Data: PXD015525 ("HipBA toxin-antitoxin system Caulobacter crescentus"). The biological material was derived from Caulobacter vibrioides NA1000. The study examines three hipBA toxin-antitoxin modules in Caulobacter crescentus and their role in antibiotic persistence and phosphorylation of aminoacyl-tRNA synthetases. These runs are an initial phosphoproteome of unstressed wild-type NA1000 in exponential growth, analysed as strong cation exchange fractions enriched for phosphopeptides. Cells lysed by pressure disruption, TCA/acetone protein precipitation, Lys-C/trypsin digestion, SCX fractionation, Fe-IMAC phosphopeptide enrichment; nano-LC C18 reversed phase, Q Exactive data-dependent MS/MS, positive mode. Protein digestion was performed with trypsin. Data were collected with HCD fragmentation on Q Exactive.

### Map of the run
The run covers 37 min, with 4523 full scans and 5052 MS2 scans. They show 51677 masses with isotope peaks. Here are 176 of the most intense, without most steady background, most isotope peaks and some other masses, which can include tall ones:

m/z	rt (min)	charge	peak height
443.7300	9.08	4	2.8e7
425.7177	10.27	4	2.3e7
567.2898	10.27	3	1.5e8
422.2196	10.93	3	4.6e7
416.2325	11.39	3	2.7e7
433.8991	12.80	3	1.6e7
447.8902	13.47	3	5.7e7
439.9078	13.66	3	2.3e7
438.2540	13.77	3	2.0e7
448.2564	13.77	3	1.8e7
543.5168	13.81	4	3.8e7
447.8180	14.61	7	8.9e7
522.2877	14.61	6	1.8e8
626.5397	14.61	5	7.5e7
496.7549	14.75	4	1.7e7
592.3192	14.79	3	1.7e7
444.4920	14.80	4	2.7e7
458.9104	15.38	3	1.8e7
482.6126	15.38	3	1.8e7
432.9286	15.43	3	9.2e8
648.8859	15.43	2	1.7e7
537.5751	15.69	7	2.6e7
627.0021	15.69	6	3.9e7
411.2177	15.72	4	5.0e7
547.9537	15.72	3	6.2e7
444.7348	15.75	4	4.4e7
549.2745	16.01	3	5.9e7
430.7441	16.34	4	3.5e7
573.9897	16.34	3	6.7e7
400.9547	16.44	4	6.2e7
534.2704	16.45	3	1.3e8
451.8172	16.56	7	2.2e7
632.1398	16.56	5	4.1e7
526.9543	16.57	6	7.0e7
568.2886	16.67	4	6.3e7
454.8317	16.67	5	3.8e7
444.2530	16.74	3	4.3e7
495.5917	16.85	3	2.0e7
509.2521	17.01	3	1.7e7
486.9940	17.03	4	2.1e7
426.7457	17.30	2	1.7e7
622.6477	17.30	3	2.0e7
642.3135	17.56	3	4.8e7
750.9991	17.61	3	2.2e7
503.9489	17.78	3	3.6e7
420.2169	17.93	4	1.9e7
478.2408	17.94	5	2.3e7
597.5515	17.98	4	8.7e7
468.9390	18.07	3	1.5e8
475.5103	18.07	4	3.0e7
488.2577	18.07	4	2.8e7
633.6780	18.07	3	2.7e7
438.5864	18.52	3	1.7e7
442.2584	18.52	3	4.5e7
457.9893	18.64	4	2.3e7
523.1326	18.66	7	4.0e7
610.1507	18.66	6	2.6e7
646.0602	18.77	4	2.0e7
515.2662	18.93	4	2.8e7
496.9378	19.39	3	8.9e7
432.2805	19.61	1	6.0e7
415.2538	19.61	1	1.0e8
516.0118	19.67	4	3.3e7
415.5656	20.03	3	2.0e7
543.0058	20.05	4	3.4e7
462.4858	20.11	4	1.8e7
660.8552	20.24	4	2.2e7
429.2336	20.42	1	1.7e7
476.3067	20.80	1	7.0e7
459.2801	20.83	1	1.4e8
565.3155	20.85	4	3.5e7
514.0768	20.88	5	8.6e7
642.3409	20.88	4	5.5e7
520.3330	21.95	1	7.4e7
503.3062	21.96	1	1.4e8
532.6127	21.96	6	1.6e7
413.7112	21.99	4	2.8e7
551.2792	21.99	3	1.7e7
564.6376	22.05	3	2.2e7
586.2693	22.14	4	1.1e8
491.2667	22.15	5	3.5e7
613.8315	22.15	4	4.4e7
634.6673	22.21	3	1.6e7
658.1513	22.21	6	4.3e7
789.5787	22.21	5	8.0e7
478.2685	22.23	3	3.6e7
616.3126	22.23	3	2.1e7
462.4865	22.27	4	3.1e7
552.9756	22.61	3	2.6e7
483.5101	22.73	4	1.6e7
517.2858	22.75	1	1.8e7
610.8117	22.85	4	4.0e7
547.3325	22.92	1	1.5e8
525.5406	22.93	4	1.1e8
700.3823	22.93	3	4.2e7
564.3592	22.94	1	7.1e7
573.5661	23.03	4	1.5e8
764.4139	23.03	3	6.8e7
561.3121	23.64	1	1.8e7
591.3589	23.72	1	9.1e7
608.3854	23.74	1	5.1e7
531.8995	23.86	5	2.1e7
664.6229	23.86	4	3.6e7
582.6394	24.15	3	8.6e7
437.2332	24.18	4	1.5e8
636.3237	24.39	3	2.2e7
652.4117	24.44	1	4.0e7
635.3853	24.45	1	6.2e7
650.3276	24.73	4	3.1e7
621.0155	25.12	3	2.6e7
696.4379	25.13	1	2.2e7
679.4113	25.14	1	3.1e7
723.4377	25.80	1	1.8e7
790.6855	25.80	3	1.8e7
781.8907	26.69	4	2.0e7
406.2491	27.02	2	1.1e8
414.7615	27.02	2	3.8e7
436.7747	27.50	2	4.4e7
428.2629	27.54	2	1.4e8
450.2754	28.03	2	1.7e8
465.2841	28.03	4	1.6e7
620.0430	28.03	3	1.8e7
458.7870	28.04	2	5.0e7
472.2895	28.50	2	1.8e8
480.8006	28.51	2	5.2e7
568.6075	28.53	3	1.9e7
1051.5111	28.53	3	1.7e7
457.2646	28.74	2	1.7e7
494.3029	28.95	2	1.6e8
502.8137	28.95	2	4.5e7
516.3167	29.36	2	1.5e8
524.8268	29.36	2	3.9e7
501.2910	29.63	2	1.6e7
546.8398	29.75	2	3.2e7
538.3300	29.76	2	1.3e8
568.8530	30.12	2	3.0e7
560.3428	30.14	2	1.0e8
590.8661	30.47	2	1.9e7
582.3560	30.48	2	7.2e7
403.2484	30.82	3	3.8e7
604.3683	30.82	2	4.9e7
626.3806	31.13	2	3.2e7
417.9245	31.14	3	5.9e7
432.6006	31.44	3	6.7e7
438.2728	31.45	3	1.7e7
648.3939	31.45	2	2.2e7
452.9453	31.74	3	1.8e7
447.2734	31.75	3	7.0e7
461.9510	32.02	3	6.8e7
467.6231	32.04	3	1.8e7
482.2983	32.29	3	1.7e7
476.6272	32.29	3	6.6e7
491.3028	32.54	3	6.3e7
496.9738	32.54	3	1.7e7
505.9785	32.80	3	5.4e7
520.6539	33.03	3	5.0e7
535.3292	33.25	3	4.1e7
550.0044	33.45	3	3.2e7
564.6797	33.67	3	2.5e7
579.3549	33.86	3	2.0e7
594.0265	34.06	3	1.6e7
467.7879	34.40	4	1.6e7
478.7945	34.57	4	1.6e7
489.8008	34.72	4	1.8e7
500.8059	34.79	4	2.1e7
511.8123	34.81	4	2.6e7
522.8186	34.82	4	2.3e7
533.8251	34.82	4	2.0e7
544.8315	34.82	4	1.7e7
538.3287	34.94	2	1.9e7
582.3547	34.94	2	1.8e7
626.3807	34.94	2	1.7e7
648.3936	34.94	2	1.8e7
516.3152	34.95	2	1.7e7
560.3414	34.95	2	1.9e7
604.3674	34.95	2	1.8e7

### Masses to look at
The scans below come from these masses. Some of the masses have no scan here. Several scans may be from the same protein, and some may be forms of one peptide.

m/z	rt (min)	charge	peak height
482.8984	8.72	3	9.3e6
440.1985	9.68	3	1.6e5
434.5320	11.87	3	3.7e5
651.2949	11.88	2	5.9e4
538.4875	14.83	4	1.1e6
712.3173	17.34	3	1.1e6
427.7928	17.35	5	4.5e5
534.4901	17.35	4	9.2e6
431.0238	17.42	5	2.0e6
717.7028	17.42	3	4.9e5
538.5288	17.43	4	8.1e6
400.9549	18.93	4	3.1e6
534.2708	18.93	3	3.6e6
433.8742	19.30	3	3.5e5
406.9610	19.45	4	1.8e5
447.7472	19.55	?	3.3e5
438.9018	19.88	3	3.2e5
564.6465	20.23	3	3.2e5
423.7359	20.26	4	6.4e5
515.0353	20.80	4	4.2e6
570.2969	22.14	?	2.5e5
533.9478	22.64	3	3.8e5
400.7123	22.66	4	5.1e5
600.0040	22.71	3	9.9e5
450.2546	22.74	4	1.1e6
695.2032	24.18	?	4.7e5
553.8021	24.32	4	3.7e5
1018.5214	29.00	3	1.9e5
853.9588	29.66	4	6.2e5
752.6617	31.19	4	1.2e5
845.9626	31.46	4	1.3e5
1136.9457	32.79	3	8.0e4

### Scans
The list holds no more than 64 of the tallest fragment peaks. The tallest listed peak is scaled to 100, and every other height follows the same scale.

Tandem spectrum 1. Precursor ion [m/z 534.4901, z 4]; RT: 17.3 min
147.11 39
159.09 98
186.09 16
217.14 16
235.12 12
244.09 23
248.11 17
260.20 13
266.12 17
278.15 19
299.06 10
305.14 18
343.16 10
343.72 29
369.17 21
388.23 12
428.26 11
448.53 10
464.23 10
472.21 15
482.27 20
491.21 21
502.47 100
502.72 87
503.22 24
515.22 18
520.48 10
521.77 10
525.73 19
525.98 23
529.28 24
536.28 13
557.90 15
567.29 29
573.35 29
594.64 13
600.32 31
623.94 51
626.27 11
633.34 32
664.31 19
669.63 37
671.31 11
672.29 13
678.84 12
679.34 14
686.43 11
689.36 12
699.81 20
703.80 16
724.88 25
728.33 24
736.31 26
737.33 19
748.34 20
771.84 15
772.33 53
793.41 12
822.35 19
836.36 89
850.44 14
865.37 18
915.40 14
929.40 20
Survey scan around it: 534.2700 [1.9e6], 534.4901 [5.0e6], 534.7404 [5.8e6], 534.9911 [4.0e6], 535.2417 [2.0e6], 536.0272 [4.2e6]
Proposed sequence: GAHAREDFSDRNDAEWMK
Chance of being right: 99%
Alternatives: none
Peak annotations:
147.11 → y1+ +K
278.15 → y2+ +M
464.23 → y3+ +W
664.31 → y5+ +AE
626.27 → y10++
699.81 → y11++ +F
623.94 → y15+++
669.63 → y16+++ +H
502.47 → y16++++
266.12 → b3+ +GAH
737.33 → b7+
369.17 → b7++
736.31 → b13++
491.21 → b13+++
771.84 → b14++ +A
836.36 → b15++ +E
557.90 → b15+++
929.40 → b16++ +W
248.11 → b3-H2O+
472.21 → ARED internal
159.09 → immonium W
502.72 → y16++++ M+1

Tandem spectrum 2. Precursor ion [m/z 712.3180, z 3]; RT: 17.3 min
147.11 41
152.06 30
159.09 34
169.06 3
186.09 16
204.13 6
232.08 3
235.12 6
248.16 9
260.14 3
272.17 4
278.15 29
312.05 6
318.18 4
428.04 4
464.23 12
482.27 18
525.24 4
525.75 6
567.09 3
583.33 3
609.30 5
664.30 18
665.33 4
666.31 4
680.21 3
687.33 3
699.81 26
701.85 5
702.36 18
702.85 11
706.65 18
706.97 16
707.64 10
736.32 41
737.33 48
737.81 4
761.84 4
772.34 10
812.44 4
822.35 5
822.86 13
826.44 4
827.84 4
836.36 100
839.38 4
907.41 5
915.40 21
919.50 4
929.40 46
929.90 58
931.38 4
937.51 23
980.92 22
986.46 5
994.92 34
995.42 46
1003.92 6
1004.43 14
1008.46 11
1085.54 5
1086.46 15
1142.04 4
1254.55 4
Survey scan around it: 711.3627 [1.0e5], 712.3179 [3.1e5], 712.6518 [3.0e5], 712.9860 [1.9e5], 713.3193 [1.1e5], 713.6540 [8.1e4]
Same neutral mass as scan 1, in a different charge state and at about the same time. Recurring here: that scan's b13++, b15++, b16++, y1+, y2+, y3+, y5+ and y11++.
Proposed sequence: GAHAREDFSDRNDAEWMK
Chance of being right: 90%
Alternatives: none
Peak annotations:
147.11 → y1+ +K
278.15 → y2+ +M
464.23 → y3+ +W
664.30 → y5+ +AE
525.24 → y8++ +RND
699.81 → y11++ +FSD
1003.92 → y16++
737.33 → b7+
1086.46 → b10+ +FSD
736.32 → b13++ +RND
836.36 → b15++ +AE
929.40 → b16++ +W
994.92 → b17++ +M
260.14 → y2-H2O+
995.42 → y16-NH3++
827.84 → b15-NH3++
706.65 → prec-NH3+++
159.09 → immonium W
929.90 → b16++ M+1
1004.43 → y16++ M+1

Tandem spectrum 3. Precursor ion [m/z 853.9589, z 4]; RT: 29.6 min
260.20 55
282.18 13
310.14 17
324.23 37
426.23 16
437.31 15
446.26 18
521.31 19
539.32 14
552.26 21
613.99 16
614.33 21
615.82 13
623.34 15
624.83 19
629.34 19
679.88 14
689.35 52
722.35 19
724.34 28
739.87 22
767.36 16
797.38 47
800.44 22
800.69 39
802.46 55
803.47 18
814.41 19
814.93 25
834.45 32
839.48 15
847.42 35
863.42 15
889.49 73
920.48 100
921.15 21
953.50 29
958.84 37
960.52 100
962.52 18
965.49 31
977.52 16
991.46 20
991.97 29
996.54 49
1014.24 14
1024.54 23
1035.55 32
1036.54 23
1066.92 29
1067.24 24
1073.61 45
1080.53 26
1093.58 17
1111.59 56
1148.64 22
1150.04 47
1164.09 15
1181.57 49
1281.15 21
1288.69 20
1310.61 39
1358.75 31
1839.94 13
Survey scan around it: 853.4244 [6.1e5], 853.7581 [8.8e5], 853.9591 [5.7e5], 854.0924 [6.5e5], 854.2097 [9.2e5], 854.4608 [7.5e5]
Proposed sequence: GSAPLIISLPHTGTDIPPDIESQLASPW[Dioxidation]LARK
Chance of being right: 35%
Alternatives: something else, 65%
Peak annotations:
802.46 → y6+
889.49 → y7+ +S
960.52 → y8+ +A
1073.61 → y9+ +L
1288.69 → y11+ +SQ
1839.94 → y16+
920.48 → y16++
613.99 → y16+++
1164.09 → y21++
1281.15 → y23++ +PH
921.15 → y25+++ +SL
958.84 → y26+++ +I
996.54 → y27+++ +I
426.23 → b5+
539.32 → b6+ +I
814.93 → y14-NH3++
521.31 → b6-H2O+
282.18 → APL internal
310.14 → PPD internal
324.23 → PLI internal
437.31 → PLII internal
552.26 → PPDIE internal
614.33 → y16+++ M+1

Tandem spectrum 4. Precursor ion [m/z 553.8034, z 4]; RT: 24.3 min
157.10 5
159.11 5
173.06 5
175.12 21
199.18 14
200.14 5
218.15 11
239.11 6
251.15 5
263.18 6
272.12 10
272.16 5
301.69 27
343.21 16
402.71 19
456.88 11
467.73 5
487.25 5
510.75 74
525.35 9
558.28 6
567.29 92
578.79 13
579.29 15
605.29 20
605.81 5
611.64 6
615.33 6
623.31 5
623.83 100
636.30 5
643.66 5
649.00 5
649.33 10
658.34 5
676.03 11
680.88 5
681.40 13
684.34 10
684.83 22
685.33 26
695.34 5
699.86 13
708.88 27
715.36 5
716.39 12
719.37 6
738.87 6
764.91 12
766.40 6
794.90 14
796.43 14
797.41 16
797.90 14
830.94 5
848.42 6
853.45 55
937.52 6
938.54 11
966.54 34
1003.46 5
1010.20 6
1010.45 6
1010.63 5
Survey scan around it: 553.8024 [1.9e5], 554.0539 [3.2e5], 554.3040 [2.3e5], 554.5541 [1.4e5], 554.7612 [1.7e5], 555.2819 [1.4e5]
Proposed sequence: SVRPIAGDGLLLSEGETWRR
Chance of being right: 99%
Alternatives: none
Peak annotations:
175.12 → y1+ +R
402.71 → y6++
510.75 → y8++ +SE
567.29 → y9++ +L
623.83 → y10++ +L
708.88 → y12++ +GL
766.40 → y13++ +D
794.90 → y14++ +G
676.03 → y18+++
343.21 → b3+ +SVR
681.40 → b7+
796.43 → b8+ +D
853.45 → b9+ +G
966.54 → b10+ +L
1003.46 → y8-NH3+
558.28 → y9-H2O++
615.33 → y10-NH3++
159.11 → a2+
938.54 → a10+
173.06 → GD internal

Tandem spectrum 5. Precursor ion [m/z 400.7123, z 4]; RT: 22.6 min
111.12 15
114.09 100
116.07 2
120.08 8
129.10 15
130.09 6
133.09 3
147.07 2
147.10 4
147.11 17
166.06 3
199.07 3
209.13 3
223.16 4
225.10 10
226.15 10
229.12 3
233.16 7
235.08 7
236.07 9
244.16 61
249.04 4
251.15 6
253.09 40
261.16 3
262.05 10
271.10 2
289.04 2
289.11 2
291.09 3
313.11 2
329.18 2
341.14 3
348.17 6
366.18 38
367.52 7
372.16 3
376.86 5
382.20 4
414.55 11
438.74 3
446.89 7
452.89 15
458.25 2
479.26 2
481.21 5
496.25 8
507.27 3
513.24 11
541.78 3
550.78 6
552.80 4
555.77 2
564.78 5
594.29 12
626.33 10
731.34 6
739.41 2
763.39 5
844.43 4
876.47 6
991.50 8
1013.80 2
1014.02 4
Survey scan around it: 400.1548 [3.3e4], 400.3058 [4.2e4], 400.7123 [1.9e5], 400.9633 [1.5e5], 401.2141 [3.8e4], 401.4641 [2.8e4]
Proposed sequence: DHIFLHLDHLDPK
Chance of being right: 99%
Alternatives: none
Peak annotations:
147.11 → y1+ +K
244.16 → y2+ +P
253.09 → b2+ +DH
366.18 → b3+ +I
513.24 → b4+ +F
626.33 → b5+ +L
763.39 → b6+ +H
382.20 → b6++
876.47 → b7+ +L
438.74 → b7++
991.50 → b8+ +D
496.25 → b8++
564.78 → b9++ +H
376.86 → b9+++
414.55 → b10+++ +L
452.89 → b11+++ +D
129.10 → y1-H2O+
130.09 → y1-NH3+
226.15 → y2-H2O+
235.08 → b2-H2O+
348.17 → b3-H2O+
555.77 → b9-H2O++
225.10 → a2+
223.16 → HI-CO internal
229.12 → LD internal
233.16 → IF-CO internal
251.15 → HI internal
261.16 → IF internal
479.26 → LHLD internal
481.21 → DHLD internal
120.08 → immonium F

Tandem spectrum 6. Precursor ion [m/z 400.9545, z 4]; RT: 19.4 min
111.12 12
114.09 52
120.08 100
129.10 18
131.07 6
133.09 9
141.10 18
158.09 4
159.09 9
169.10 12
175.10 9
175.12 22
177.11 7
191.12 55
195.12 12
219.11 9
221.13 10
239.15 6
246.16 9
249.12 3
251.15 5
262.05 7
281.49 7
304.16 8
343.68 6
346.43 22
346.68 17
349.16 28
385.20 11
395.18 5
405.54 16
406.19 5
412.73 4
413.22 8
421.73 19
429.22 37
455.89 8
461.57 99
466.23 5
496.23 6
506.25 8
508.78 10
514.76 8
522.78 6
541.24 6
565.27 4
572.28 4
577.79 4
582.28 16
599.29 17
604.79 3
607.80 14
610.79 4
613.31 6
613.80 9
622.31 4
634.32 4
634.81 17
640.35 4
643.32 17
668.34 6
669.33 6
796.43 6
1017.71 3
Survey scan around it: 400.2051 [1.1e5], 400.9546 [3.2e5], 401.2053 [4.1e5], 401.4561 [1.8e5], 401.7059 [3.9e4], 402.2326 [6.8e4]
Proposed sequence: AFPAWADRPREER
Chance of being right: 99%
Alternatives: none
Peak annotations:
175.12 → y1+ +R
304.16 → y2+ +E
343.68 → y5++ +PRE
421.73 → y6++ +R
281.49 → y6+++
514.76 → y8++ +AD
607.80 → y9++ +W
405.54 → y9+++
643.32 → y10++ +A
429.22 → y10+++
461.57 → y11+++ +P
346.43 → y11++++
219.11 → b2+ +AF
158.09 → y1-NH3+
572.28 → y4-NH3+
668.34 → y5-H2O+
669.33 → y5-NH3+
412.73 → y6-H2O++
413.22 → y6-NH3++
506.25 → y8-NH3++
599.29 → y9-NH3++
634.32 → y10-H2O++
634.81 → y10-NH3++
191.12 → a2+
141.10 → PA-CO internal
169.10 → PA internal
541.24 → PAWAD internal
120.08 → immonium F
159.09 → immonium W
346.68 → y11++++ M+1

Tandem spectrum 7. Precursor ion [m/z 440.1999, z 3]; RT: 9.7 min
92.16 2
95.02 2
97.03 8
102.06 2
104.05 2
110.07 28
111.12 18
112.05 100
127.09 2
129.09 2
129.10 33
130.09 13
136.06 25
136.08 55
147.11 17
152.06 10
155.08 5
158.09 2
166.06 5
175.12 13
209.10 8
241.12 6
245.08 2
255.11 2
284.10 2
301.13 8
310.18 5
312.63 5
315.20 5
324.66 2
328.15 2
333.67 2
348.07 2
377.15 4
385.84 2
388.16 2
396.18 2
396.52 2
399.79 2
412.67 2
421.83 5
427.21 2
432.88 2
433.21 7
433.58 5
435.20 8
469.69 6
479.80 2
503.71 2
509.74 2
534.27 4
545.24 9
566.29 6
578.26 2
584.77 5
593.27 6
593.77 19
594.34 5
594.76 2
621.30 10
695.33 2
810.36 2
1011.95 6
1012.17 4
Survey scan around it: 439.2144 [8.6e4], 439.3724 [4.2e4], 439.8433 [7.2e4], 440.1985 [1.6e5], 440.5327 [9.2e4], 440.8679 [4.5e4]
Proposed sequence: YHAHDEANAYK
Chance of being right: 99%
Alternatives: none
Peak annotations:
147.11 → y1+ +K
310.18 → y2+ +Y
566.29 → y5+ +ANA
695.33 → y6+ +E
810.36 → y7+ +D
509.74 → y9++ +AH
578.26 → y10++ +H
385.84 → y10+++
301.13 → b2+ +YH
255.11 → b4++ +AH
312.63 → b5++ +D
377.15 → b6++ +E
412.67 → b7++ +A
469.69 → b8++ +N
129.10 → y1-H2O+
130.09 → y1-NH3+
102.06 → immonium E
110.07 → immonium H
136.08 → immonium Y

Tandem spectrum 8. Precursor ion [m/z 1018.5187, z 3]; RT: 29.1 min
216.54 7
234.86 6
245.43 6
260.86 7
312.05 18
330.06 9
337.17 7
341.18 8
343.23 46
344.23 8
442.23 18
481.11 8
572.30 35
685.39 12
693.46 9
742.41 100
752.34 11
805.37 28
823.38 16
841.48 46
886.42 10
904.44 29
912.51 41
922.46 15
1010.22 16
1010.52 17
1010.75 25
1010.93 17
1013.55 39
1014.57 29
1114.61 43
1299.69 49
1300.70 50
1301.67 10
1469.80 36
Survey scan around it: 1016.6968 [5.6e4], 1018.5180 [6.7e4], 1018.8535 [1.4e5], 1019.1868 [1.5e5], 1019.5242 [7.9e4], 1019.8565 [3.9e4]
Proposed sequence: SGTLTYEAVFQTTNAGLGQTTAVGIGGDPVK
Chance of being right: 90%
Alternatives: none
Peak annotations:
343.23 → y3+ +PVK
572.30 → y6+ +GGD
685.39 → y7+ +I
742.41 → y8+ +G
841.48 → y9+ +V
912.51 → y10+ +A
1013.55 → y11+ +T
1114.61 → y12+ +T
1299.69 → y14+ +GQ
1469.80 → y16+ +GL
752.34 → b7+
823.38 → b8+ +A
922.46 → b9+ +V
341.18 → b4-H2O+
442.23 → b5-H2O+
805.37 → b8-H2O+
904.44 → b9-H2O+
1300.70 → y14+ M+1

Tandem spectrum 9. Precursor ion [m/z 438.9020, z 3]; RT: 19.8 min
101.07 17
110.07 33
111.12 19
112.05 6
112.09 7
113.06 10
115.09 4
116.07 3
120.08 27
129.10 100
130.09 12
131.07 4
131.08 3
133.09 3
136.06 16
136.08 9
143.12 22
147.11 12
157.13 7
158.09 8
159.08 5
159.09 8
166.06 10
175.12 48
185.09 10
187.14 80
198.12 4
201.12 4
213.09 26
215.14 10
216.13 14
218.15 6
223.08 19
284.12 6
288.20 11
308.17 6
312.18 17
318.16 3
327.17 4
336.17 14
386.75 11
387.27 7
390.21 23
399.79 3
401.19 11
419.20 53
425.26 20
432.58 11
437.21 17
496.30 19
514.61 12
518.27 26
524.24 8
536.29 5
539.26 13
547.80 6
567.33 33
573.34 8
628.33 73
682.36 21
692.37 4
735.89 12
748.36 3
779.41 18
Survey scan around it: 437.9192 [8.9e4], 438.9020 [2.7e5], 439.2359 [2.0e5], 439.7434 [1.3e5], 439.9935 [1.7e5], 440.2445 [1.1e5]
Proposed sequence: [Formyl]-HGLTVPDAALHR
Chance of being right: 85%
Alternatives: something else, 15%
Peak annotations:
175.12 → y1+ +R
312.18 → y2+ +H
425.26 → y3+ +L
496.30 → y4+ +A
567.33 → y5+ +A
682.36 → y6+ +D
779.41 → y7+ +P
390.21 → y7++
166.06 → b1+ +[Formyl]-H
223.08 → b2+ +G
336.17 → b3+ +L
437.21 → b4+ +T
748.36 → b7+ +VPD
158.09 → y1-NH3+
318.16 → b3-H2O+
419.20 → b4-H2O+
518.27 → b5-H2O+
401.19 → b8-H2O++
308.17 → a3+
284.12 → PDA internal
110.07 → immonium H
112.09 → immonium R-NH3

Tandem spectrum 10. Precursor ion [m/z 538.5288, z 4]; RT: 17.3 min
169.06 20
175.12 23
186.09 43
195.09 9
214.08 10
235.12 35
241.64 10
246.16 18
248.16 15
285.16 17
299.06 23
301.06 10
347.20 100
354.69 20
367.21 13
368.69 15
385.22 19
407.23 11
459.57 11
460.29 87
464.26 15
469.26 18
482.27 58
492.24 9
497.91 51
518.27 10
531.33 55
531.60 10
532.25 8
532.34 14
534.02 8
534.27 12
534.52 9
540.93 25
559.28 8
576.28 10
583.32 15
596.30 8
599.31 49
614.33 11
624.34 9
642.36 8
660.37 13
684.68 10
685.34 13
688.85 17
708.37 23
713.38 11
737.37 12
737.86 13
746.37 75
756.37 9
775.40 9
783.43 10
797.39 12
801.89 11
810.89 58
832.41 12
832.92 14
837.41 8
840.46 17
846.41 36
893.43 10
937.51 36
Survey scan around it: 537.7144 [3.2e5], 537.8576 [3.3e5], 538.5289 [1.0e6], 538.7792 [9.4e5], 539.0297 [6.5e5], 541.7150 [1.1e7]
Proposed sequence: VDRIDHGNRALEDEALTAR
Chance of being right: 99%
Alternatives: none
Peak annotations:
175.12 → y1+ +R
246.16 → y2+ +A
347.20 → y3+ +T
460.29 → y4+ +L
531.33 → y5+ +A
660.37 → y6+ +E
775.40 → y7+ +D
708.37 → y13++
518.27 → y14+++ +H
684.68 → y18+++
599.31 → b5+
368.69 → b6++ +H
624.34 → b11++
688.85 → b12++ +E
459.57 → b12+++
746.37 → b13++ +D
497.91 → b13+++
810.89 → b14++ +E
540.93 → b14+++
846.41 → b15++ +A
642.36 → y6-H2O+
559.28 → b10-NH3++
737.37 → b13-H2O++
737.86 → b13-NH3++
801.89 → b14-H2O++
837.41 → b15-H2O++
534.02 → prec-H2O++++
534.27 → prec-NH3++++
195.09 → HG internal
385.22 → DRI internal
534.52 → prec-NH3++++ M+1

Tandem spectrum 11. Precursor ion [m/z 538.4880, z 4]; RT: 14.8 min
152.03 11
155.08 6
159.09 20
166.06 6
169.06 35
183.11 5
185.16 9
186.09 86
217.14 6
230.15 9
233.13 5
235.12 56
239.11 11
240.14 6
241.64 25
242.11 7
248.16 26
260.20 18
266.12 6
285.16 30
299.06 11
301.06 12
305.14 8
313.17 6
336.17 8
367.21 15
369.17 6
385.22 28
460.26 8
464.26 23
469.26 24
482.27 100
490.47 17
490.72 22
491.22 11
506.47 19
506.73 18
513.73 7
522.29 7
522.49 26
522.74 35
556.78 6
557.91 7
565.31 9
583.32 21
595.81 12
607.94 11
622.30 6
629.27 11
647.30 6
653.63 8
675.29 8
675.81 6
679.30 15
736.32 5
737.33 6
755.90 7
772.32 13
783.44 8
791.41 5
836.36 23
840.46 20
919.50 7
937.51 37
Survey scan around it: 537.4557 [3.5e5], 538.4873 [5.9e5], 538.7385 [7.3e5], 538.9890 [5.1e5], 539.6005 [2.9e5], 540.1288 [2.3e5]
Against scan 2, the neutral mass is about 15.99 Da heavier. Shared peaks include that scan's b7+, b13++ and b15++.
Proposed sequence: GAHAREDFSDRNDAEWM[Oxidation]K
Chance of being right: 90%
Alternatives: none
Peak annotations:
305.14 → y4++
629.27 → y15+++
506.47 → y16++++ +H
266.12 → b3+ +GAH
622.30 → b6+ +ARE
737.33 → b7+ +D
369.17 → b7++
736.32 → b13++
491.22 → b13+++
836.36 → b15++ +AE
557.91 → b15+++
230.15 → y2-CH4SO+
522.49 → prec-CH4SO++++
159.09 → immonium W
506.73 → y16++++ M+1
522.74 → prec-CH4SO++++ M+1

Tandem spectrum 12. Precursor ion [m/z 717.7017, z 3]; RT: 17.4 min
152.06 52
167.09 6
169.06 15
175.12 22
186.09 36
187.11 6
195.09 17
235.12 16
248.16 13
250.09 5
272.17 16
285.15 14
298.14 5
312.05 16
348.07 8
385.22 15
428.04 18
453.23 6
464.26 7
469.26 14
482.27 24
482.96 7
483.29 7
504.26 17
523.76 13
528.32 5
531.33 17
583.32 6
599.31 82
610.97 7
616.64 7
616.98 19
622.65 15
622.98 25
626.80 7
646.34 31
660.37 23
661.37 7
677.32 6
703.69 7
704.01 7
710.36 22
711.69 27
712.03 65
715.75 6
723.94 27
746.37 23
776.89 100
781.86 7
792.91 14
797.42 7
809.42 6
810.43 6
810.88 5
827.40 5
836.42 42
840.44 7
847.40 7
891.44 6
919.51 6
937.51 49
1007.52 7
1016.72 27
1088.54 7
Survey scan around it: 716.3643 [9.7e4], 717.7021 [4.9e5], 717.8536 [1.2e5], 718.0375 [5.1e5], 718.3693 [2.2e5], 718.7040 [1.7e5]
Same neutral mass as scan 10, at another charge and at about the same time. The peaks in common include scan 10's b5+, b13++, b14++, y1+, y5+ and y6+.
Proposed sequence: VDRIDHGNRALEDEALTAR
Chance of being right: 90%
Alternatives: none
Peak annotations:
175.12 → y1+ +R
531.33 → y5+
660.37 → y6+ +E
1088.54 → y10+
776.89 → y14++
646.34 → y17+++ +RID
599.31 → b5+
746.37 → b13++
810.88 → b14++ +E
523.76 → b9-NH3++
187.11 → a2+
711.69 → prec-H2O+++
712.03 → prec-NH3+++
385.22 → DRI internal

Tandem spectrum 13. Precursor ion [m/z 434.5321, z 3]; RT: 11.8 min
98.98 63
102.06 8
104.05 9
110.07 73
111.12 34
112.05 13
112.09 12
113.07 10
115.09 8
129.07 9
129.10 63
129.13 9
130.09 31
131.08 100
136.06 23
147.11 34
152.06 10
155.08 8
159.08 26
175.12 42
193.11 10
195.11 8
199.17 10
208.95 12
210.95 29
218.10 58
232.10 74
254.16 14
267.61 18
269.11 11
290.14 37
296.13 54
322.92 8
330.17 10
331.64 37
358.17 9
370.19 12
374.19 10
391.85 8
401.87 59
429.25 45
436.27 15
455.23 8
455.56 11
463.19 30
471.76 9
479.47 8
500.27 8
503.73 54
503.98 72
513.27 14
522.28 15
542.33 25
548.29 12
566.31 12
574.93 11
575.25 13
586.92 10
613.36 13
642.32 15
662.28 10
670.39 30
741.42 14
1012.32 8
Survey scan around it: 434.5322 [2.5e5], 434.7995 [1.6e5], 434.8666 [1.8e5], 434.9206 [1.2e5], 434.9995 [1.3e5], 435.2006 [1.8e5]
Proposed sequence: HMGHAGAIVS[Phospho]GGK
Chance of being right: 99%
Alternatives: none
Peak annotations:
147.11 → y1+ +K
131.08 → y3++ +GG
269.11 → b2+ +HM
463.19 → b4+ +GH
232.10 → b4++
267.61 → b5++ +A
296.13 → b6++ +G
662.28 → b7+ +A
331.64 → b7++
129.10 → y1-H2O+
130.09 → y1-NH3+
330.17 → y4-H3PO4+
429.25 → y5-H3PO4+
542.33 → y6-H3PO4+
613.36 → y7-H3PO4+
670.39 → y8-H3PO4+
741.42 → y9-H3PO4+
401.87 → prec-H3PO4+++
129.07 → AG internal
104.05 → immonium M
110.07 → immonium H

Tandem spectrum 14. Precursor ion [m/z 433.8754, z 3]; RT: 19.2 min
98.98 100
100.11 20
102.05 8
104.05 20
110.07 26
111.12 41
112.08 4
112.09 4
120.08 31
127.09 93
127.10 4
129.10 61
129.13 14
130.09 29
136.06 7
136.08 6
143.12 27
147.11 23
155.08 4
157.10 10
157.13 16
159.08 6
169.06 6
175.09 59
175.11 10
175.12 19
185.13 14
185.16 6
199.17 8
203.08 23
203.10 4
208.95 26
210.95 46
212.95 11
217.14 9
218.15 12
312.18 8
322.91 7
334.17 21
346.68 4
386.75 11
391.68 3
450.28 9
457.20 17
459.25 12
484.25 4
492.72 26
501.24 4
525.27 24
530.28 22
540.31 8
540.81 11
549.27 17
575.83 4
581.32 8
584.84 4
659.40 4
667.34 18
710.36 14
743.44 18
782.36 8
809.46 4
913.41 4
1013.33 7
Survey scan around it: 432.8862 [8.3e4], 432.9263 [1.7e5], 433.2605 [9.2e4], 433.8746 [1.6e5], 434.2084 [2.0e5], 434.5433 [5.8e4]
Proposed sequence: AMLAMDHAFHR
Chance of being right: 99%
Alternatives: none
Peak annotations:
175.12 → y1+ +R
312.18 → y2+ +H
459.25 → y3+ +F
530.28 → y4+ +A
667.34 → y5+ +H
334.17 → y5++
782.36 → y6+ +D
391.68 → y6++
913.41 → y7+ +M
457.20 → y7++
492.72 → y8++ +A
549.27 → y9++ +L
203.08 → b2+ +AM
175.09 → a2+
104.05 → immonium M
110.07 → immonium H
112.09 → immonium R-NH3
120.08 → immonium F

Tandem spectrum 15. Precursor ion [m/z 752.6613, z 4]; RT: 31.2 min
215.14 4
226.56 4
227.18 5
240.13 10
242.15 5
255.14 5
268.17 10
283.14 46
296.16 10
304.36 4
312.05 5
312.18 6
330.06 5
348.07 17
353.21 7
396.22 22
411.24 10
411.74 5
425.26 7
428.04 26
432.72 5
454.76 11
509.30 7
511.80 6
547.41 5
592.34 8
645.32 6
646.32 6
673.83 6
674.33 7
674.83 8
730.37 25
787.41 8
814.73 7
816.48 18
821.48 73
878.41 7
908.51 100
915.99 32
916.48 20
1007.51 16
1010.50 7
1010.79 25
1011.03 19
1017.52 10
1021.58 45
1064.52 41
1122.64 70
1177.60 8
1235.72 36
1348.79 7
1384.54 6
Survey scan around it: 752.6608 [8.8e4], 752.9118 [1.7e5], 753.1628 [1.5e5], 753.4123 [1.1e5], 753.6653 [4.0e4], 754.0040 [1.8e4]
Proposed sequence: EAIGPDTVMGHAVVPGQIITISPWLIHR
Chance of being right: 90%
Alternatives: none
Peak annotations:
312.18 → y2+ +HR
425.26 → y3+ +I
242.15 → y5+++ +WL
821.48 → y6+ +P
411.24 → y6++
908.51 → y7+ +S
454.76 → y7++
1021.58 → y8+ +I
1122.64 → y9+ +T
1235.72 → y10+ +I
1348.79 → y11+ +I
296.16 → b3-H2O+
227.18 → II internal
268.17 → IGP internal
283.14 → PGQ internal
396.22 → PGQI internal
509.30 → PGQII internal

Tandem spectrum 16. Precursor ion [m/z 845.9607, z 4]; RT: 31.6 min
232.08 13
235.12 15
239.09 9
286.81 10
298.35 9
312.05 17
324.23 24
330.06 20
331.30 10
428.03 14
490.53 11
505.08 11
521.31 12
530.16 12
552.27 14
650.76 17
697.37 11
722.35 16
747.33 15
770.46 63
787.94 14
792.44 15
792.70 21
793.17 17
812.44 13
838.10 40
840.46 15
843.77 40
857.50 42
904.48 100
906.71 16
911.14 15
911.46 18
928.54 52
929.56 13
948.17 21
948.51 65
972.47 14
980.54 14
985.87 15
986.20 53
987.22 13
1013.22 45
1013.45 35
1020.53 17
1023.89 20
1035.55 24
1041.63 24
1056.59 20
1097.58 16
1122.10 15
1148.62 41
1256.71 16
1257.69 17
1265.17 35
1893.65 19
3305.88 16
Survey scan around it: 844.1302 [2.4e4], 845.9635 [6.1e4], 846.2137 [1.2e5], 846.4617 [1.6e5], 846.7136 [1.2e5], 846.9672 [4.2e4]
Proposed sequence: GSAPLIISLPHTGTDIPPDIESQLASPWLARK
Chance of being right: 90%
Alternatives: none
Peak annotations:
770.46 → y6+
857.50 → y7+ +S
928.54 → y8+ +A
1041.63 → y9+ +L
521.31 → y9++
1256.71 → y11+ +SQ
904.48 → y16++
1097.58 → y20++
1265.17 → y23++ +PHT
843.77 → y23+++
948.17 → y26+++ +ISL
985.87 → y27+++ +I
324.23 → PLI internal
552.27 → PPDIE internal
948.51 → y26+++ M+1

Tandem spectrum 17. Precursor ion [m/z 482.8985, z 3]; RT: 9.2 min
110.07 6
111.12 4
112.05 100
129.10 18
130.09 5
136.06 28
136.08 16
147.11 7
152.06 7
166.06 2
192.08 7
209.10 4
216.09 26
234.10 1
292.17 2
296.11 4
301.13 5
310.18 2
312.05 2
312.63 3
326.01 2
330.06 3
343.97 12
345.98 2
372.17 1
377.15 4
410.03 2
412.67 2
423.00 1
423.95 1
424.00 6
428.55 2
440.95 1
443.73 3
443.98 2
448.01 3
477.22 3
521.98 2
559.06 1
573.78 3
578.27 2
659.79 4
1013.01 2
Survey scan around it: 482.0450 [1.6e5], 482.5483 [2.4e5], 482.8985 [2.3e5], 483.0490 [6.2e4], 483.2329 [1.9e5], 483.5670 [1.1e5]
Proposed sequence: unassigned

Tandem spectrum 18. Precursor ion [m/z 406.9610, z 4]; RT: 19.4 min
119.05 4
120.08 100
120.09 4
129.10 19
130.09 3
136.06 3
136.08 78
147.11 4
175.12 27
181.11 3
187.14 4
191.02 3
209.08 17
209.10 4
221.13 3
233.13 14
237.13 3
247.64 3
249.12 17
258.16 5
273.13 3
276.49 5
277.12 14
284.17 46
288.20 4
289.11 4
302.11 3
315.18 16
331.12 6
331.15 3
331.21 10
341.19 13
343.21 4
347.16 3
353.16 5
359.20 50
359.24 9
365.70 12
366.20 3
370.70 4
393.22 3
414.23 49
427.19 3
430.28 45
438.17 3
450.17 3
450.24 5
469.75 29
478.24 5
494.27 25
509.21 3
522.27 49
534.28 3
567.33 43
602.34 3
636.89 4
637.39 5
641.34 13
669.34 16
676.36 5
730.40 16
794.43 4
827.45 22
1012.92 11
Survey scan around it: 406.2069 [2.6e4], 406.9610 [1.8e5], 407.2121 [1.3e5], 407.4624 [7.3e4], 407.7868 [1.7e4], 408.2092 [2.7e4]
Proposed sequence: RTTYFEPYHAALR
Chance of being right: 99%
Alternatives: none
Peak annotations:
175.12 → y1+ +R
288.20 → y2+ +L
359.24 → y3+ +A
430.28 → y4+ +A
567.33 → y5+ +H
284.17 → y5++
730.40 → y6+ +Y
827.45 → y7+ +P
414.23 → y7++
276.49 → y7+++
258.16 → b2+ +RT
359.20 → b3+ +T
522.27 → b4+ +Y
669.34 → b5+ +F
469.75 → y8-H2O++
341.19 → b3-H2O+
331.21 → a3+
494.27 → a4+
641.34 → a5+
181.11 → HA-CO internal
209.10 → HA internal
249.12 → FE-CO internal
277.12 → FE internal
393.22 → HAAL internal
120.08 → immonium F
136.08 → immonium Y

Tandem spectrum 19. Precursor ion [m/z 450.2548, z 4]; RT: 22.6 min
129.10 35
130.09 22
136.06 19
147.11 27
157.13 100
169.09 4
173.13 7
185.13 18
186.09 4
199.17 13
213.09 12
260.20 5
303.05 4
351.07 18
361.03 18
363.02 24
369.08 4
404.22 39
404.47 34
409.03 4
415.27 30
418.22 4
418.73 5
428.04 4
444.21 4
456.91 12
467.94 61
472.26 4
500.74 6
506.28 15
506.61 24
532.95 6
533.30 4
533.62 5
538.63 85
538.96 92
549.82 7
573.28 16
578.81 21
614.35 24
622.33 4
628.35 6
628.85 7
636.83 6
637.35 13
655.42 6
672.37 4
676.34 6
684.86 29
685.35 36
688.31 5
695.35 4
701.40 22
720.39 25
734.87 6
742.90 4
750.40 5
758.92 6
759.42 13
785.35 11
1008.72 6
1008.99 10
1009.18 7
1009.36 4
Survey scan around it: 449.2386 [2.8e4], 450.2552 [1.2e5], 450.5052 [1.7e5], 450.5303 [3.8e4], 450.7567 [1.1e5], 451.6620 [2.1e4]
Proposed sequence: AIPDFRPGDTLRVNVK
Chance of being right: 90%
Alternatives: none
Peak annotations:
147.11 → y1+ +K
415.27 → y7++
549.82 → y10++ +PGD
701.40 → y12++ +FR
467.94 → y12+++
758.92 → y13++ +D
506.28 → y13+++
538.63 → y14+++ +P
404.22 → y14++++
185.13 → b2+ +AI
129.10 → y1-H2O+
130.09 → y1-NH3+
750.40 → y13-NH3++
418.73 → b8-H2O++
157.13 → a2+
404.47 → y14++++ M+1
506.61 → y13+++ M+1
538.96 → y14+++ M+1

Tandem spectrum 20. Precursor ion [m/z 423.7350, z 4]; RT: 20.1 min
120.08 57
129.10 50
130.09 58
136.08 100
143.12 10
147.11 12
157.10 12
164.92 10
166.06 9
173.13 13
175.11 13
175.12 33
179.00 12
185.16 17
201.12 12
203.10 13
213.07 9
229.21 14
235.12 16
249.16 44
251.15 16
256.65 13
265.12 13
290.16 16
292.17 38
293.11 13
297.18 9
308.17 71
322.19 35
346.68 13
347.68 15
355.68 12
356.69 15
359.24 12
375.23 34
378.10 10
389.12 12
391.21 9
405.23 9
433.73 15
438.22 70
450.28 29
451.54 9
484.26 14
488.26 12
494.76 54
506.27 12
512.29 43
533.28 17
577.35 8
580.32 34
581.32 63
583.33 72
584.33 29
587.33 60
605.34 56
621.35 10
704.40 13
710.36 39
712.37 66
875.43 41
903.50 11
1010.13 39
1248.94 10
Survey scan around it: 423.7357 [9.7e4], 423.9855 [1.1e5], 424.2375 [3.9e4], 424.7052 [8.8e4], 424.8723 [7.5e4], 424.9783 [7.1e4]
Proposed sequence: AVHPTVVLYEAHSIR
Chance of being right: 99%
Alternatives: none
Peak annotations:
175.12 → y1+ +R
375.23 → y3+ +SI
512.29 → y4+ +H
256.65 → y4++
583.33 → y5+ +A
292.17 → y5++
712.37 → y6+ +E
356.69 → y6++
875.43 → y7+ +Y
438.22 → y7++
494.76 → y8++ +L
308.17 → b3+ +AVH
405.23 → b4+ +P
506.27 → b5+ +T
605.34 → b6+ +V
704.40 → b7+ +V
347.68 → y6-H2O++
290.16 → b3-H2O+
488.26 → b5-H2O+
587.33 → b6-H2O+
143.12 → a2+
577.35 → a6+
173.13 → TV-CO internal
201.12 → TV internal
235.12 → HP internal
265.12 → YE-CO internal
293.11 → YE internal
136.08 → immonium Y

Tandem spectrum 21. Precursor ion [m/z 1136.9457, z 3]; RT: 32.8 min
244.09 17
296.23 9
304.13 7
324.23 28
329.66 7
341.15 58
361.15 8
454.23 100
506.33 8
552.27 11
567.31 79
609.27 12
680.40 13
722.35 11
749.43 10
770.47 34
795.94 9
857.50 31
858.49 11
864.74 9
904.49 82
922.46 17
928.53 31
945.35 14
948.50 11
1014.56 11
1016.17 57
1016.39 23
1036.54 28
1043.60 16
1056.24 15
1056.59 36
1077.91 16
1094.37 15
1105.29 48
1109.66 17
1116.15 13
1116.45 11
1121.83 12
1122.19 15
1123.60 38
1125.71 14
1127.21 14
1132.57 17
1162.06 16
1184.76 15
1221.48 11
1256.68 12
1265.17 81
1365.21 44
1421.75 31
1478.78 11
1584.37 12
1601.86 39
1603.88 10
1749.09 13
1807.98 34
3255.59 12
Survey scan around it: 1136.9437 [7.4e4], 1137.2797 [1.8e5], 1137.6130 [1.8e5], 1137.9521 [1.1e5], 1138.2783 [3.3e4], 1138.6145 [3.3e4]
Proposed sequence: [Formyl]-GSAPLIISLPHTGTDIPPDIESQLASPWLARK
Chance of being right: 40%
Alternatives: something else, 60%
Peak annotations:
770.47 → y6+
857.50 → y7+ +S
928.53 → y8+ +A
1807.98 → y16+
904.49 → y16++
1365.21 → y25++
1421.75 → y26++ +I
244.09 → b3+ +[Formyl]-GSA
341.15 → b4+ +P
454.23 → b5+ +L
567.31 → b6+ +I
680.40 → b7+ +I
1601.86 → b16+
749.43 → b8-H2O+
324.23 → PLI internal
552.27 → PPDIE internal

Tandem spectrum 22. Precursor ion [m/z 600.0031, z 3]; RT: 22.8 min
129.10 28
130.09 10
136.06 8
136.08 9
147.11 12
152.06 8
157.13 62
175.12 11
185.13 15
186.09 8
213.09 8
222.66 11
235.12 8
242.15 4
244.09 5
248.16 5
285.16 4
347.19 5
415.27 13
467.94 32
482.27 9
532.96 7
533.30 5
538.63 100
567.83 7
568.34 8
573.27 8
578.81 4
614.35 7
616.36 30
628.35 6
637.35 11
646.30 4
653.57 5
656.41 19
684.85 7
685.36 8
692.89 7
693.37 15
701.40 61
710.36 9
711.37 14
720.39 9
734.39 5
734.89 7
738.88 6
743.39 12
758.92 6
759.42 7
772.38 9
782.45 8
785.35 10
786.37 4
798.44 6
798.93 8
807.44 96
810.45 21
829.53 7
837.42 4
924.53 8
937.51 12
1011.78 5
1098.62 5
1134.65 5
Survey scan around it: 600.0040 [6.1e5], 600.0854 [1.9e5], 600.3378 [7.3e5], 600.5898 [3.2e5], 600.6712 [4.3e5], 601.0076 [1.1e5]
The same neutral mass as scan 19, in a different charge state and at about the same time. Shared peaks include scan 19's b2+, y1+, y7++, y12++, y13++ and y14+++.
Proposed sequence: AIPDFRPGDTLRVNVK
Chance of being right: 90%
Alternatives: none
Peak annotations:
147.11 → y1+ +K
829.53 → y7+
415.27 → y7++
1098.62 → y10+ +PGD
701.40 → y12++ +FR
758.92 → y13++ +D
807.44 → y14++ +P
538.63 → y14+++
185.13 → b2+ +AI
129.10 → y1-H2O+
130.09 → y1-NH3+
798.44 → y14-H2O++
798.93 → y14-NH3++
837.42 → b8-NH3+
711.37 → b13-NH3++
157.13 → a2+
759.42 → y13++ M+1

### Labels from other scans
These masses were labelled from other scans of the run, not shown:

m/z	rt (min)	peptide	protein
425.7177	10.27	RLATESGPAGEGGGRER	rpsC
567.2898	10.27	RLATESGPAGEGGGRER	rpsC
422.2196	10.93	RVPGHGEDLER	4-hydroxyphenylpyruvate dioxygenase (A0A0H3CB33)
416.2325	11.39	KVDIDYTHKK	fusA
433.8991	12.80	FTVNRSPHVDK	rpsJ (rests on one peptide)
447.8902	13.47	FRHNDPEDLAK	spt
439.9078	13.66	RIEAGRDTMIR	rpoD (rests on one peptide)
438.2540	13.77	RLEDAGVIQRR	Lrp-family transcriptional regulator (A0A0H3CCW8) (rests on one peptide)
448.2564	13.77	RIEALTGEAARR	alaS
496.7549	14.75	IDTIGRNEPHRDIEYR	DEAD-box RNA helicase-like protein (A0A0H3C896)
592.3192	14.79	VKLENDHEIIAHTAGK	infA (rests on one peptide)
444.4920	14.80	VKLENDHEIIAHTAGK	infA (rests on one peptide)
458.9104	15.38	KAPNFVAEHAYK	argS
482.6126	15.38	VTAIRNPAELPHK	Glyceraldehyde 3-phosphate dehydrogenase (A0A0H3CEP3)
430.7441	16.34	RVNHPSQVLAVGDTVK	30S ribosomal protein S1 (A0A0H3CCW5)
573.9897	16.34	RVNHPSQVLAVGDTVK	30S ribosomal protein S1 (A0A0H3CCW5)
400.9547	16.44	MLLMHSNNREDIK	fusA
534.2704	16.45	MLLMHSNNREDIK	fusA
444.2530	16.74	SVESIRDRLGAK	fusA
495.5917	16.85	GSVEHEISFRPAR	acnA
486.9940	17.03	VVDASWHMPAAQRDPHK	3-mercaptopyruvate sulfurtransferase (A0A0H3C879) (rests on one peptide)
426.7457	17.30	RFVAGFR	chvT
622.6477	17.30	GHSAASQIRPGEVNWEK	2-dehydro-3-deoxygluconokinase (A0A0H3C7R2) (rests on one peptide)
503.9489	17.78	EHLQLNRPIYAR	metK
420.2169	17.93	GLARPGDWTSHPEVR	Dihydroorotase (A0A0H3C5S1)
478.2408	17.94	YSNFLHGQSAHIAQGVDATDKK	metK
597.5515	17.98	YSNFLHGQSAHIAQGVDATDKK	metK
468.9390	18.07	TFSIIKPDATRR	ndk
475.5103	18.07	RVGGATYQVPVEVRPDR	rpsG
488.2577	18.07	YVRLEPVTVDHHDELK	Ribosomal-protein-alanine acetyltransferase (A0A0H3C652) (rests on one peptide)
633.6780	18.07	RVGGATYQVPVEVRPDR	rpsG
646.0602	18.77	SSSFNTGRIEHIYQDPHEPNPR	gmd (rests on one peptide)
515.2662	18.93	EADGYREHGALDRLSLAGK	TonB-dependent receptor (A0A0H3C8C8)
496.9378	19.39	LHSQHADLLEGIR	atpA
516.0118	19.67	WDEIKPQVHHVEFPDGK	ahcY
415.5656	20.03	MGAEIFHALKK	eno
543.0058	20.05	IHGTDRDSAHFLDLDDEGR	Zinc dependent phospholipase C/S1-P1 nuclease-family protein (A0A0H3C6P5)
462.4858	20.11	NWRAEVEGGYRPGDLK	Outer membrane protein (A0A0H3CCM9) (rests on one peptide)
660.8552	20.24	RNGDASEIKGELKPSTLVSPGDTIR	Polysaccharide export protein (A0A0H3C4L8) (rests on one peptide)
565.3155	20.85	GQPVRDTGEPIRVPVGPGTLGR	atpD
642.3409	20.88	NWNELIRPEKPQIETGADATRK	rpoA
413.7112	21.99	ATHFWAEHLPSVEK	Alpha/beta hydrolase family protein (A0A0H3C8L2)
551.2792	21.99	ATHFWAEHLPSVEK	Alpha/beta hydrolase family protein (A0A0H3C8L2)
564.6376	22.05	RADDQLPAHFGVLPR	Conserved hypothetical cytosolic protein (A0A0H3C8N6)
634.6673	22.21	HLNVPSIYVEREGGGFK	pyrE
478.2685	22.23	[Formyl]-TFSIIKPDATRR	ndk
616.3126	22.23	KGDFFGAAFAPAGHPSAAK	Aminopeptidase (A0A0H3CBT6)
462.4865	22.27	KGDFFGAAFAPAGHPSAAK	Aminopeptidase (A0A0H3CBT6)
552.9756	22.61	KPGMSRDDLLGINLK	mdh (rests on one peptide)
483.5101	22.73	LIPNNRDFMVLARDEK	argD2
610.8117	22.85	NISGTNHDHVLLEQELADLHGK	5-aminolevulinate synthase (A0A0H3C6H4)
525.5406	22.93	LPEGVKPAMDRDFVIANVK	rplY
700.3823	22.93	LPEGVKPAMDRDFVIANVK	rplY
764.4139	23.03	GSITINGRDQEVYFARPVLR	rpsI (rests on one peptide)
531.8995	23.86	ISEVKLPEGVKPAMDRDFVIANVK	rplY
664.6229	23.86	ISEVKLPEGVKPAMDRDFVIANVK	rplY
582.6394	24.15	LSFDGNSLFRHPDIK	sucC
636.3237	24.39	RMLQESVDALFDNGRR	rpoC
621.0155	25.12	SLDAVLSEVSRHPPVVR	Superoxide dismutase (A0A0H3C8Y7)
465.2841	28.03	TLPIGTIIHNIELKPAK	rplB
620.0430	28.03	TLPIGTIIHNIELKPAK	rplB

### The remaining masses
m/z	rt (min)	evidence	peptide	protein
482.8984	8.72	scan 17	unassigned	-
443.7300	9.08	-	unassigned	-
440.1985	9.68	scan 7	YHAHDEANAYK	rpsQ
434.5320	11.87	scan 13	HMGHAGAIVS[Phospho]GGK	sucD
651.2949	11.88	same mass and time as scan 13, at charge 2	HMGHAGAIVS[Phospho]GGK	sucD
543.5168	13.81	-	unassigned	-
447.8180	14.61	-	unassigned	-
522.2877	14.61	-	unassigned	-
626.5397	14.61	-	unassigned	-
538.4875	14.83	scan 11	GAHAREDFSDRNDAEWM[Oxidation]K	Succinate dehydrogenase flavoprotein subunit (A0A0H3CCQ9)
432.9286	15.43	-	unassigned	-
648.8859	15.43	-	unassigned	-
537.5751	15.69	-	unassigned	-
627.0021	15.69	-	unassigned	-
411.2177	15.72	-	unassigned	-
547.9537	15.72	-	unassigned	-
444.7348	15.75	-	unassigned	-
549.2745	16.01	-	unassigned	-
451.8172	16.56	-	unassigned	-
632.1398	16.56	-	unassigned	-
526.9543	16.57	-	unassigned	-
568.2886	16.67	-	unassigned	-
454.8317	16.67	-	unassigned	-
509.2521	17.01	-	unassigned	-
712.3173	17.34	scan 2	GAHAREDFSDRNDAEWMK	Succinate dehydrogenase flavoprotein subunit (A0A0H3CCQ9)
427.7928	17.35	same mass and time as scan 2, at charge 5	GAHAREDFSDRNDAEWMK	Succinate dehydrogenase flavoprotein subunit (A0A0H3CCQ9)
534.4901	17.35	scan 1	GAHAREDFSDRNDAEWMK	Succinate dehydrogenase flavoprotein subunit (A0A0H3CCQ9)
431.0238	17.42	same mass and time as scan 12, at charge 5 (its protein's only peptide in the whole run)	VDRIDHGNRALEDEALTAR	CCNA_03284 (rests on one peptide)
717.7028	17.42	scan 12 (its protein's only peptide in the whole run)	VDRIDHGNRALEDEALTAR	CCNA_03284 (rests on one peptide)
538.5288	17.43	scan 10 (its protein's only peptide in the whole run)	VDRIDHGNRALEDEALTAR	CCNA_03284 (rests on one peptide)
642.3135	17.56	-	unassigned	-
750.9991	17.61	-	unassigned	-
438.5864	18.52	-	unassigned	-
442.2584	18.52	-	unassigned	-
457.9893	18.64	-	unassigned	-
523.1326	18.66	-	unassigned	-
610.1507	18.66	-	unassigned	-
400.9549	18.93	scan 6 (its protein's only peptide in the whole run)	AFPAWADRPREER	astD2 (rests on one peptide)
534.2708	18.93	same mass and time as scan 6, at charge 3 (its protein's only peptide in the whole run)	AFPAWADRPREER	astD2 (rests on one peptide)
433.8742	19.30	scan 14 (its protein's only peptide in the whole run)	AMLAMDHAFHR	GntR family transcriptional regulator (A0A0H3C4Y8) (rests on one peptide)
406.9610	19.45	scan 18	RTTYFEPYHAALR	N-formylglutamate deformylase (A0A0H3C694)
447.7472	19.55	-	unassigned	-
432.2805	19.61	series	likely a PEG-type polymer or detergent, in a series 44.026 Da apart in neutral mass	-
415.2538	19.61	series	likely a PEG-type polymer or detergent, in a series 44.026 Da apart in neutral mass	-
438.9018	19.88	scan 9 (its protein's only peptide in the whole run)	[Formyl]-HGLTVPDAALHR	kynA (rests on one peptide)
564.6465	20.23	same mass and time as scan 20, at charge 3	AVHPTVVLYEAHSIR	N-formylglutamate deformylase (A0A0H3C694)
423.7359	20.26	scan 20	AVHPTVVLYEAHSIR	N-formylglutamate deformylase (A0A0H3C694)
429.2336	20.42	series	likely a PEG-type polymer or detergent, in a series 44.026 Da apart in neutral mass	-
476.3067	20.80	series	likely a PEG-type polymer or detergent, in a series 44.026 Da apart in neutral mass	-
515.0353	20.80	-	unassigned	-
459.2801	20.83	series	likely a PEG-type polymer or detergent, in a series 44.026 Da apart in neutral mass	-
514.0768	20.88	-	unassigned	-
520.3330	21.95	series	likely a PEG-type polymer or detergent, in a series 44.026 Da apart in neutral mass	-
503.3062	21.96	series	likely a PEG-type polymer or detergent, in a series 44.026 Da apart in neutral mass	-
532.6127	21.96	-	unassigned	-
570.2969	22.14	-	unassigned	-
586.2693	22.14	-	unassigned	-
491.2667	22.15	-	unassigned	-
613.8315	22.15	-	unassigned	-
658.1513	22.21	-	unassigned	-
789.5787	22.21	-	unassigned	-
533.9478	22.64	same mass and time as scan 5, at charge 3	DHIFLHLDHLDPK	Succinate dehydrogenase flavoprotein subunit (A0A0H3CCQ9)
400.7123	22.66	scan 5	DHIFLHLDHLDPK	Succinate dehydrogenase flavoprotein subunit (A0A0H3CCQ9)
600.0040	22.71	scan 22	AIPDFRPGDTLRVNVK	rplS
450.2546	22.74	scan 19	AIPDFRPGDTLRVNVK	rplS
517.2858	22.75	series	likely a PEG-type polymer or detergent, in a series 44.026 Da apart in neutral mass	-
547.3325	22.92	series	likely a PEG-type polymer or detergent, in a series 44.026 Da apart in neutral mass	-
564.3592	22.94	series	likely a PEG-type polymer or detergent, in a series 44.026 Da apart in neutral mass	-
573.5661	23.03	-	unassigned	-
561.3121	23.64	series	likely a PEG-type polymer or detergent, in a series 44.026 Da apart in neutral mass	-
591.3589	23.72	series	likely a PEG-type polymer or detergent, in a series 44.026 Da apart in neutral mass	-
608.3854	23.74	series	likely a PEG-type polymer or detergent, in a series 44.026 Da apart in neutral mass	-
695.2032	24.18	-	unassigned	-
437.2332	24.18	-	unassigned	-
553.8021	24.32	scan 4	SVRPIAGDGLLLSEGETWRR	Cytochrome P450 family protein (A0A0H3CCC4)
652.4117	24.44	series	likely a PEG-type polymer or detergent, in a series 44.026 Da apart in neutral mass	-
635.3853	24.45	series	likely a PEG-type polymer or detergent, in a series 44.026 Da apart in neutral mass	-
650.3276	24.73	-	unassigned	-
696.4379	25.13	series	likely a PEG-type polymer or detergent, in a series 44.026 Da apart in neutral mass	-
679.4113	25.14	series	likely a PEG-type polymer or detergent, in a series 44.026 Da apart in neutral mass	-
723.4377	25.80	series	likely a PEG-type polymer or detergent, in a series 44.026 Da apart in neutral mass	-
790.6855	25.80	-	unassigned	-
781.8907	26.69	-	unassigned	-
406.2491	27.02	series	likely a PEG-type polymer or detergent, in a series 44.026 Da apart in neutral mass	-
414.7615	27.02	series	likely a PEG-type polymer or detergent, in a series 44.026 Da apart in neutral mass	-
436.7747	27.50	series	likely a PEG-type polymer or detergent, in a series 44.026 Da apart in neutral mass	-
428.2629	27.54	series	likely a PEG-type polymer or detergent, in a series 44.026 Da apart in neutral mass	-
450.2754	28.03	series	likely a PEG-type polymer or detergent, in a series 44.026 Da apart in neutral mass	-
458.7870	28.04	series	likely a PEG-type polymer or detergent, in a series 44.026 Da apart in neutral mass	-
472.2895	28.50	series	likely a PEG-type polymer or detergent, in a series 44.026 Da apart in neutral mass	-
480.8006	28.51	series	likely a PEG-type polymer or detergent, in a series 44.026 Da apart in neutral mass	-
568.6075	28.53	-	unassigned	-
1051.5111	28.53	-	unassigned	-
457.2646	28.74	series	likely a PEG-type polymer or detergent, in a series 44.026 Da apart in neutral mass	-
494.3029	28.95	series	likely a PEG-type polymer or detergent, in a series 44.026 Da apart in neutral mass	-
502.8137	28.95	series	likely a PEG-type polymer or detergent, in a series 44.026 Da apart in neutral mass	-
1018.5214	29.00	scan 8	SGTLTYEAVFQTTNAGLGQTTAVGIGGDPVK	sucD
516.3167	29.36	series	likely a PEG-type polymer or detergent, in a series 44.026 Da apart in neutral mass	-
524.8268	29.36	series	likely a PEG-type polymer or detergent, in a series 44.026 Da apart in neutral mass	-
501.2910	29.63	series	likely a PEG-type polymer or detergent, in a series 44.026 Da apart in neutral mass	-
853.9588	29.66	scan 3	GSAPLIISLPHTGTDIPPDIESQLASPW[Dioxidation]LARK (only a guess)	N-formylglutamate deformylase (A0A0H3C694), if the peptide is right
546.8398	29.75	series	likely a PEG-type polymer or detergent, in a series 44.026 Da apart in neutral mass	-
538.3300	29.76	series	likely a PEG-type polymer or detergent, in a series 44.026 Da apart in neutral mass	-
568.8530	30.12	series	likely a PEG-type polymer or detergent, in a series 44.026 Da apart in neutral mass	-
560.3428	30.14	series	likely a PEG-type polymer or detergent, in a series 44.026 Da apart in neutral mass	-
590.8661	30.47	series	likely a PEG-type polymer or detergent, in a series 44.026 Da apart in neutral mass	-
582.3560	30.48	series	likely a PEG-type polymer or detergent, in a series 44.026 Da apart in neutral mass	-
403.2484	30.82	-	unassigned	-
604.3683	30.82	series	likely a PEG-type polymer or detergent, in a series 44.026 Da apart in neutral mass	-
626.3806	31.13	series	likely a PEG-type polymer or detergent, in a series 44.026 Da apart in neutral mass	-
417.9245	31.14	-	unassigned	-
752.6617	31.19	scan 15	EAIGPDTVMGHAVVPGQIITISPWLIHR	Cytochrome P450 family protein (A0A0H3CCC4)
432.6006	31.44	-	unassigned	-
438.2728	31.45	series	likely a PEG-type polymer or detergent, in a series 44.026 Da apart in neutral mass	-
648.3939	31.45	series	likely a PEG-type polymer or detergent, in a series 44.026 Da apart in neutral mass	-
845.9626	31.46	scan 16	GSAPLIISLPHTGTDIPPDIESQLASPWLARK	N-formylglutamate deformylase (A0A0H3C694)
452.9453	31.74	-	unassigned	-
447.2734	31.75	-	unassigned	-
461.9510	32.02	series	likely a PEG-type polymer or detergent, in a series 44.026 Da apart in neutral mass	-
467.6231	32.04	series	likely a PEG-type polymer or detergent, in a series 44.026 Da apart in neutral mass	-
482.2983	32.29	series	likely a PEG-type polymer or detergent, in a series 44.026 Da apart in neutral mass	-
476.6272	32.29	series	likely a PEG-type polymer or detergent, in a series 44.026 Da apart in neutral mass	-
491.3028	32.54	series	likely a PEG-type polymer or detergent, in a series 44.026 Da apart in neutral mass	-
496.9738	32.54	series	likely a PEG-type polymer or detergent, in a series 44.026 Da apart in neutral mass	-
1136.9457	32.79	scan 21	[Formyl]-GSAPLIISLPHTGTDIPPDIESQLASPWLARK (only a guess)	N-formylglutamate deformylase (A0A0H3C694), if the peptide is right
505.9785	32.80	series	likely a PEG-type polymer or detergent, in a series 44.026 Da apart in neutral mass	-
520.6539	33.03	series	likely a PEG-type polymer or detergent, in a series 44.026 Da apart in neutral mass	-
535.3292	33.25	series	likely a PEG-type polymer or detergent, in a series 44.026 Da apart in neutral mass	-
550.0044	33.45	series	likely a PEG-type polymer or detergent, in a series 44.026 Da apart in neutral mass	-
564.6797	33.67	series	likely a PEG-type polymer or detergent, in a series 44.026 Da apart in neutral mass	-
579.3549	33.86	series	likely a PEG-type polymer or detergent, in a series 44.026 Da apart in neutral mass	-
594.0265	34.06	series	likely a PEG-type polymer or detergent, in a series 44.026 Da apart in neutral mass	-
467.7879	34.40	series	likely a PEG-type polymer or detergent, in a series 44.026 Da apart in neutral mass	-
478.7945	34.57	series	likely a PEG-type polymer or detergent, in a series 44.026 Da apart in neutral mass	-
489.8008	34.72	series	likely a PEG-type polymer or detergent, in a series 44.026 Da apart in neutral mass	-
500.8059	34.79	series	likely a PEG-type polymer or detergent, in a series 44.026 Da apart in neutral mass	-
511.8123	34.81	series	likely a PEG-type polymer or detergent, in a series 44.026 Da apart in neutral mass	-
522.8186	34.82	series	likely a PEG-type polymer or detergent, in a series 44.026 Da apart in neutral mass	-
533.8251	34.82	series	likely a PEG-type polymer or detergent, in a series 44.026 Da apart in neutral mass	-
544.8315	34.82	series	likely a PEG-type polymer or detergent, in a series 44.026 Da apart in neutral mass	-
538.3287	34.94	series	likely a PEG-type polymer or detergent, in a series 44.026 Da apart in neutral mass	-
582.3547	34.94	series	likely a PEG-type polymer or detergent, in a series 44.026 Da apart in neutral mass	-
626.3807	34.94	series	likely a PEG-type polymer or detergent, in a series 44.026 Da apart in neutral mass	-
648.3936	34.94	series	likely a PEG-type polymer or detergent, in a series 44.026 Da apart in neutral mass	-
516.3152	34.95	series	likely a PEG-type polymer or detergent, in a series 44.026 Da apart in neutral mass	-
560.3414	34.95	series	likely a PEG-type polymer or detergent, in a series 44.026 Da apart in neutral mass	-
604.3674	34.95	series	likely a PEG-type polymer or detergent, in a series 44.026 Da apart in neutral mass	-

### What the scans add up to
- Scans 1, 2, 5 and 11: 2 peptides of Succinate dehydrogenase flavoprotein subunit (CCNA_03642, A0A0H3CCQ9). These scans cover residues 310-322 and 539-556 of its 595 residues.
- Scans 4 and 15: 2 peptides of Cytochrome P450 family protein (CCNA_03092, A0A0H3CCC4). These scans cover residues 90-109 and 340-367 of its 458 residues.
- Scans 8 and 13: 2 peptides of Succinate--CoA ligase [ADP-forming] subunit alpha (sucD, A0A0H3C3C4). These scans cover residues 154-184 and 248-260 of its 294 residues.
- Scans 16, 18 and 20: 3 peptides of N-formylglutamate deformylase (CCNA_01009, A0A0H3C694). These scans cover residues 10-41, 117-129 and 137-151 of its 271 residues. Scans 3 and 21 may belong here too.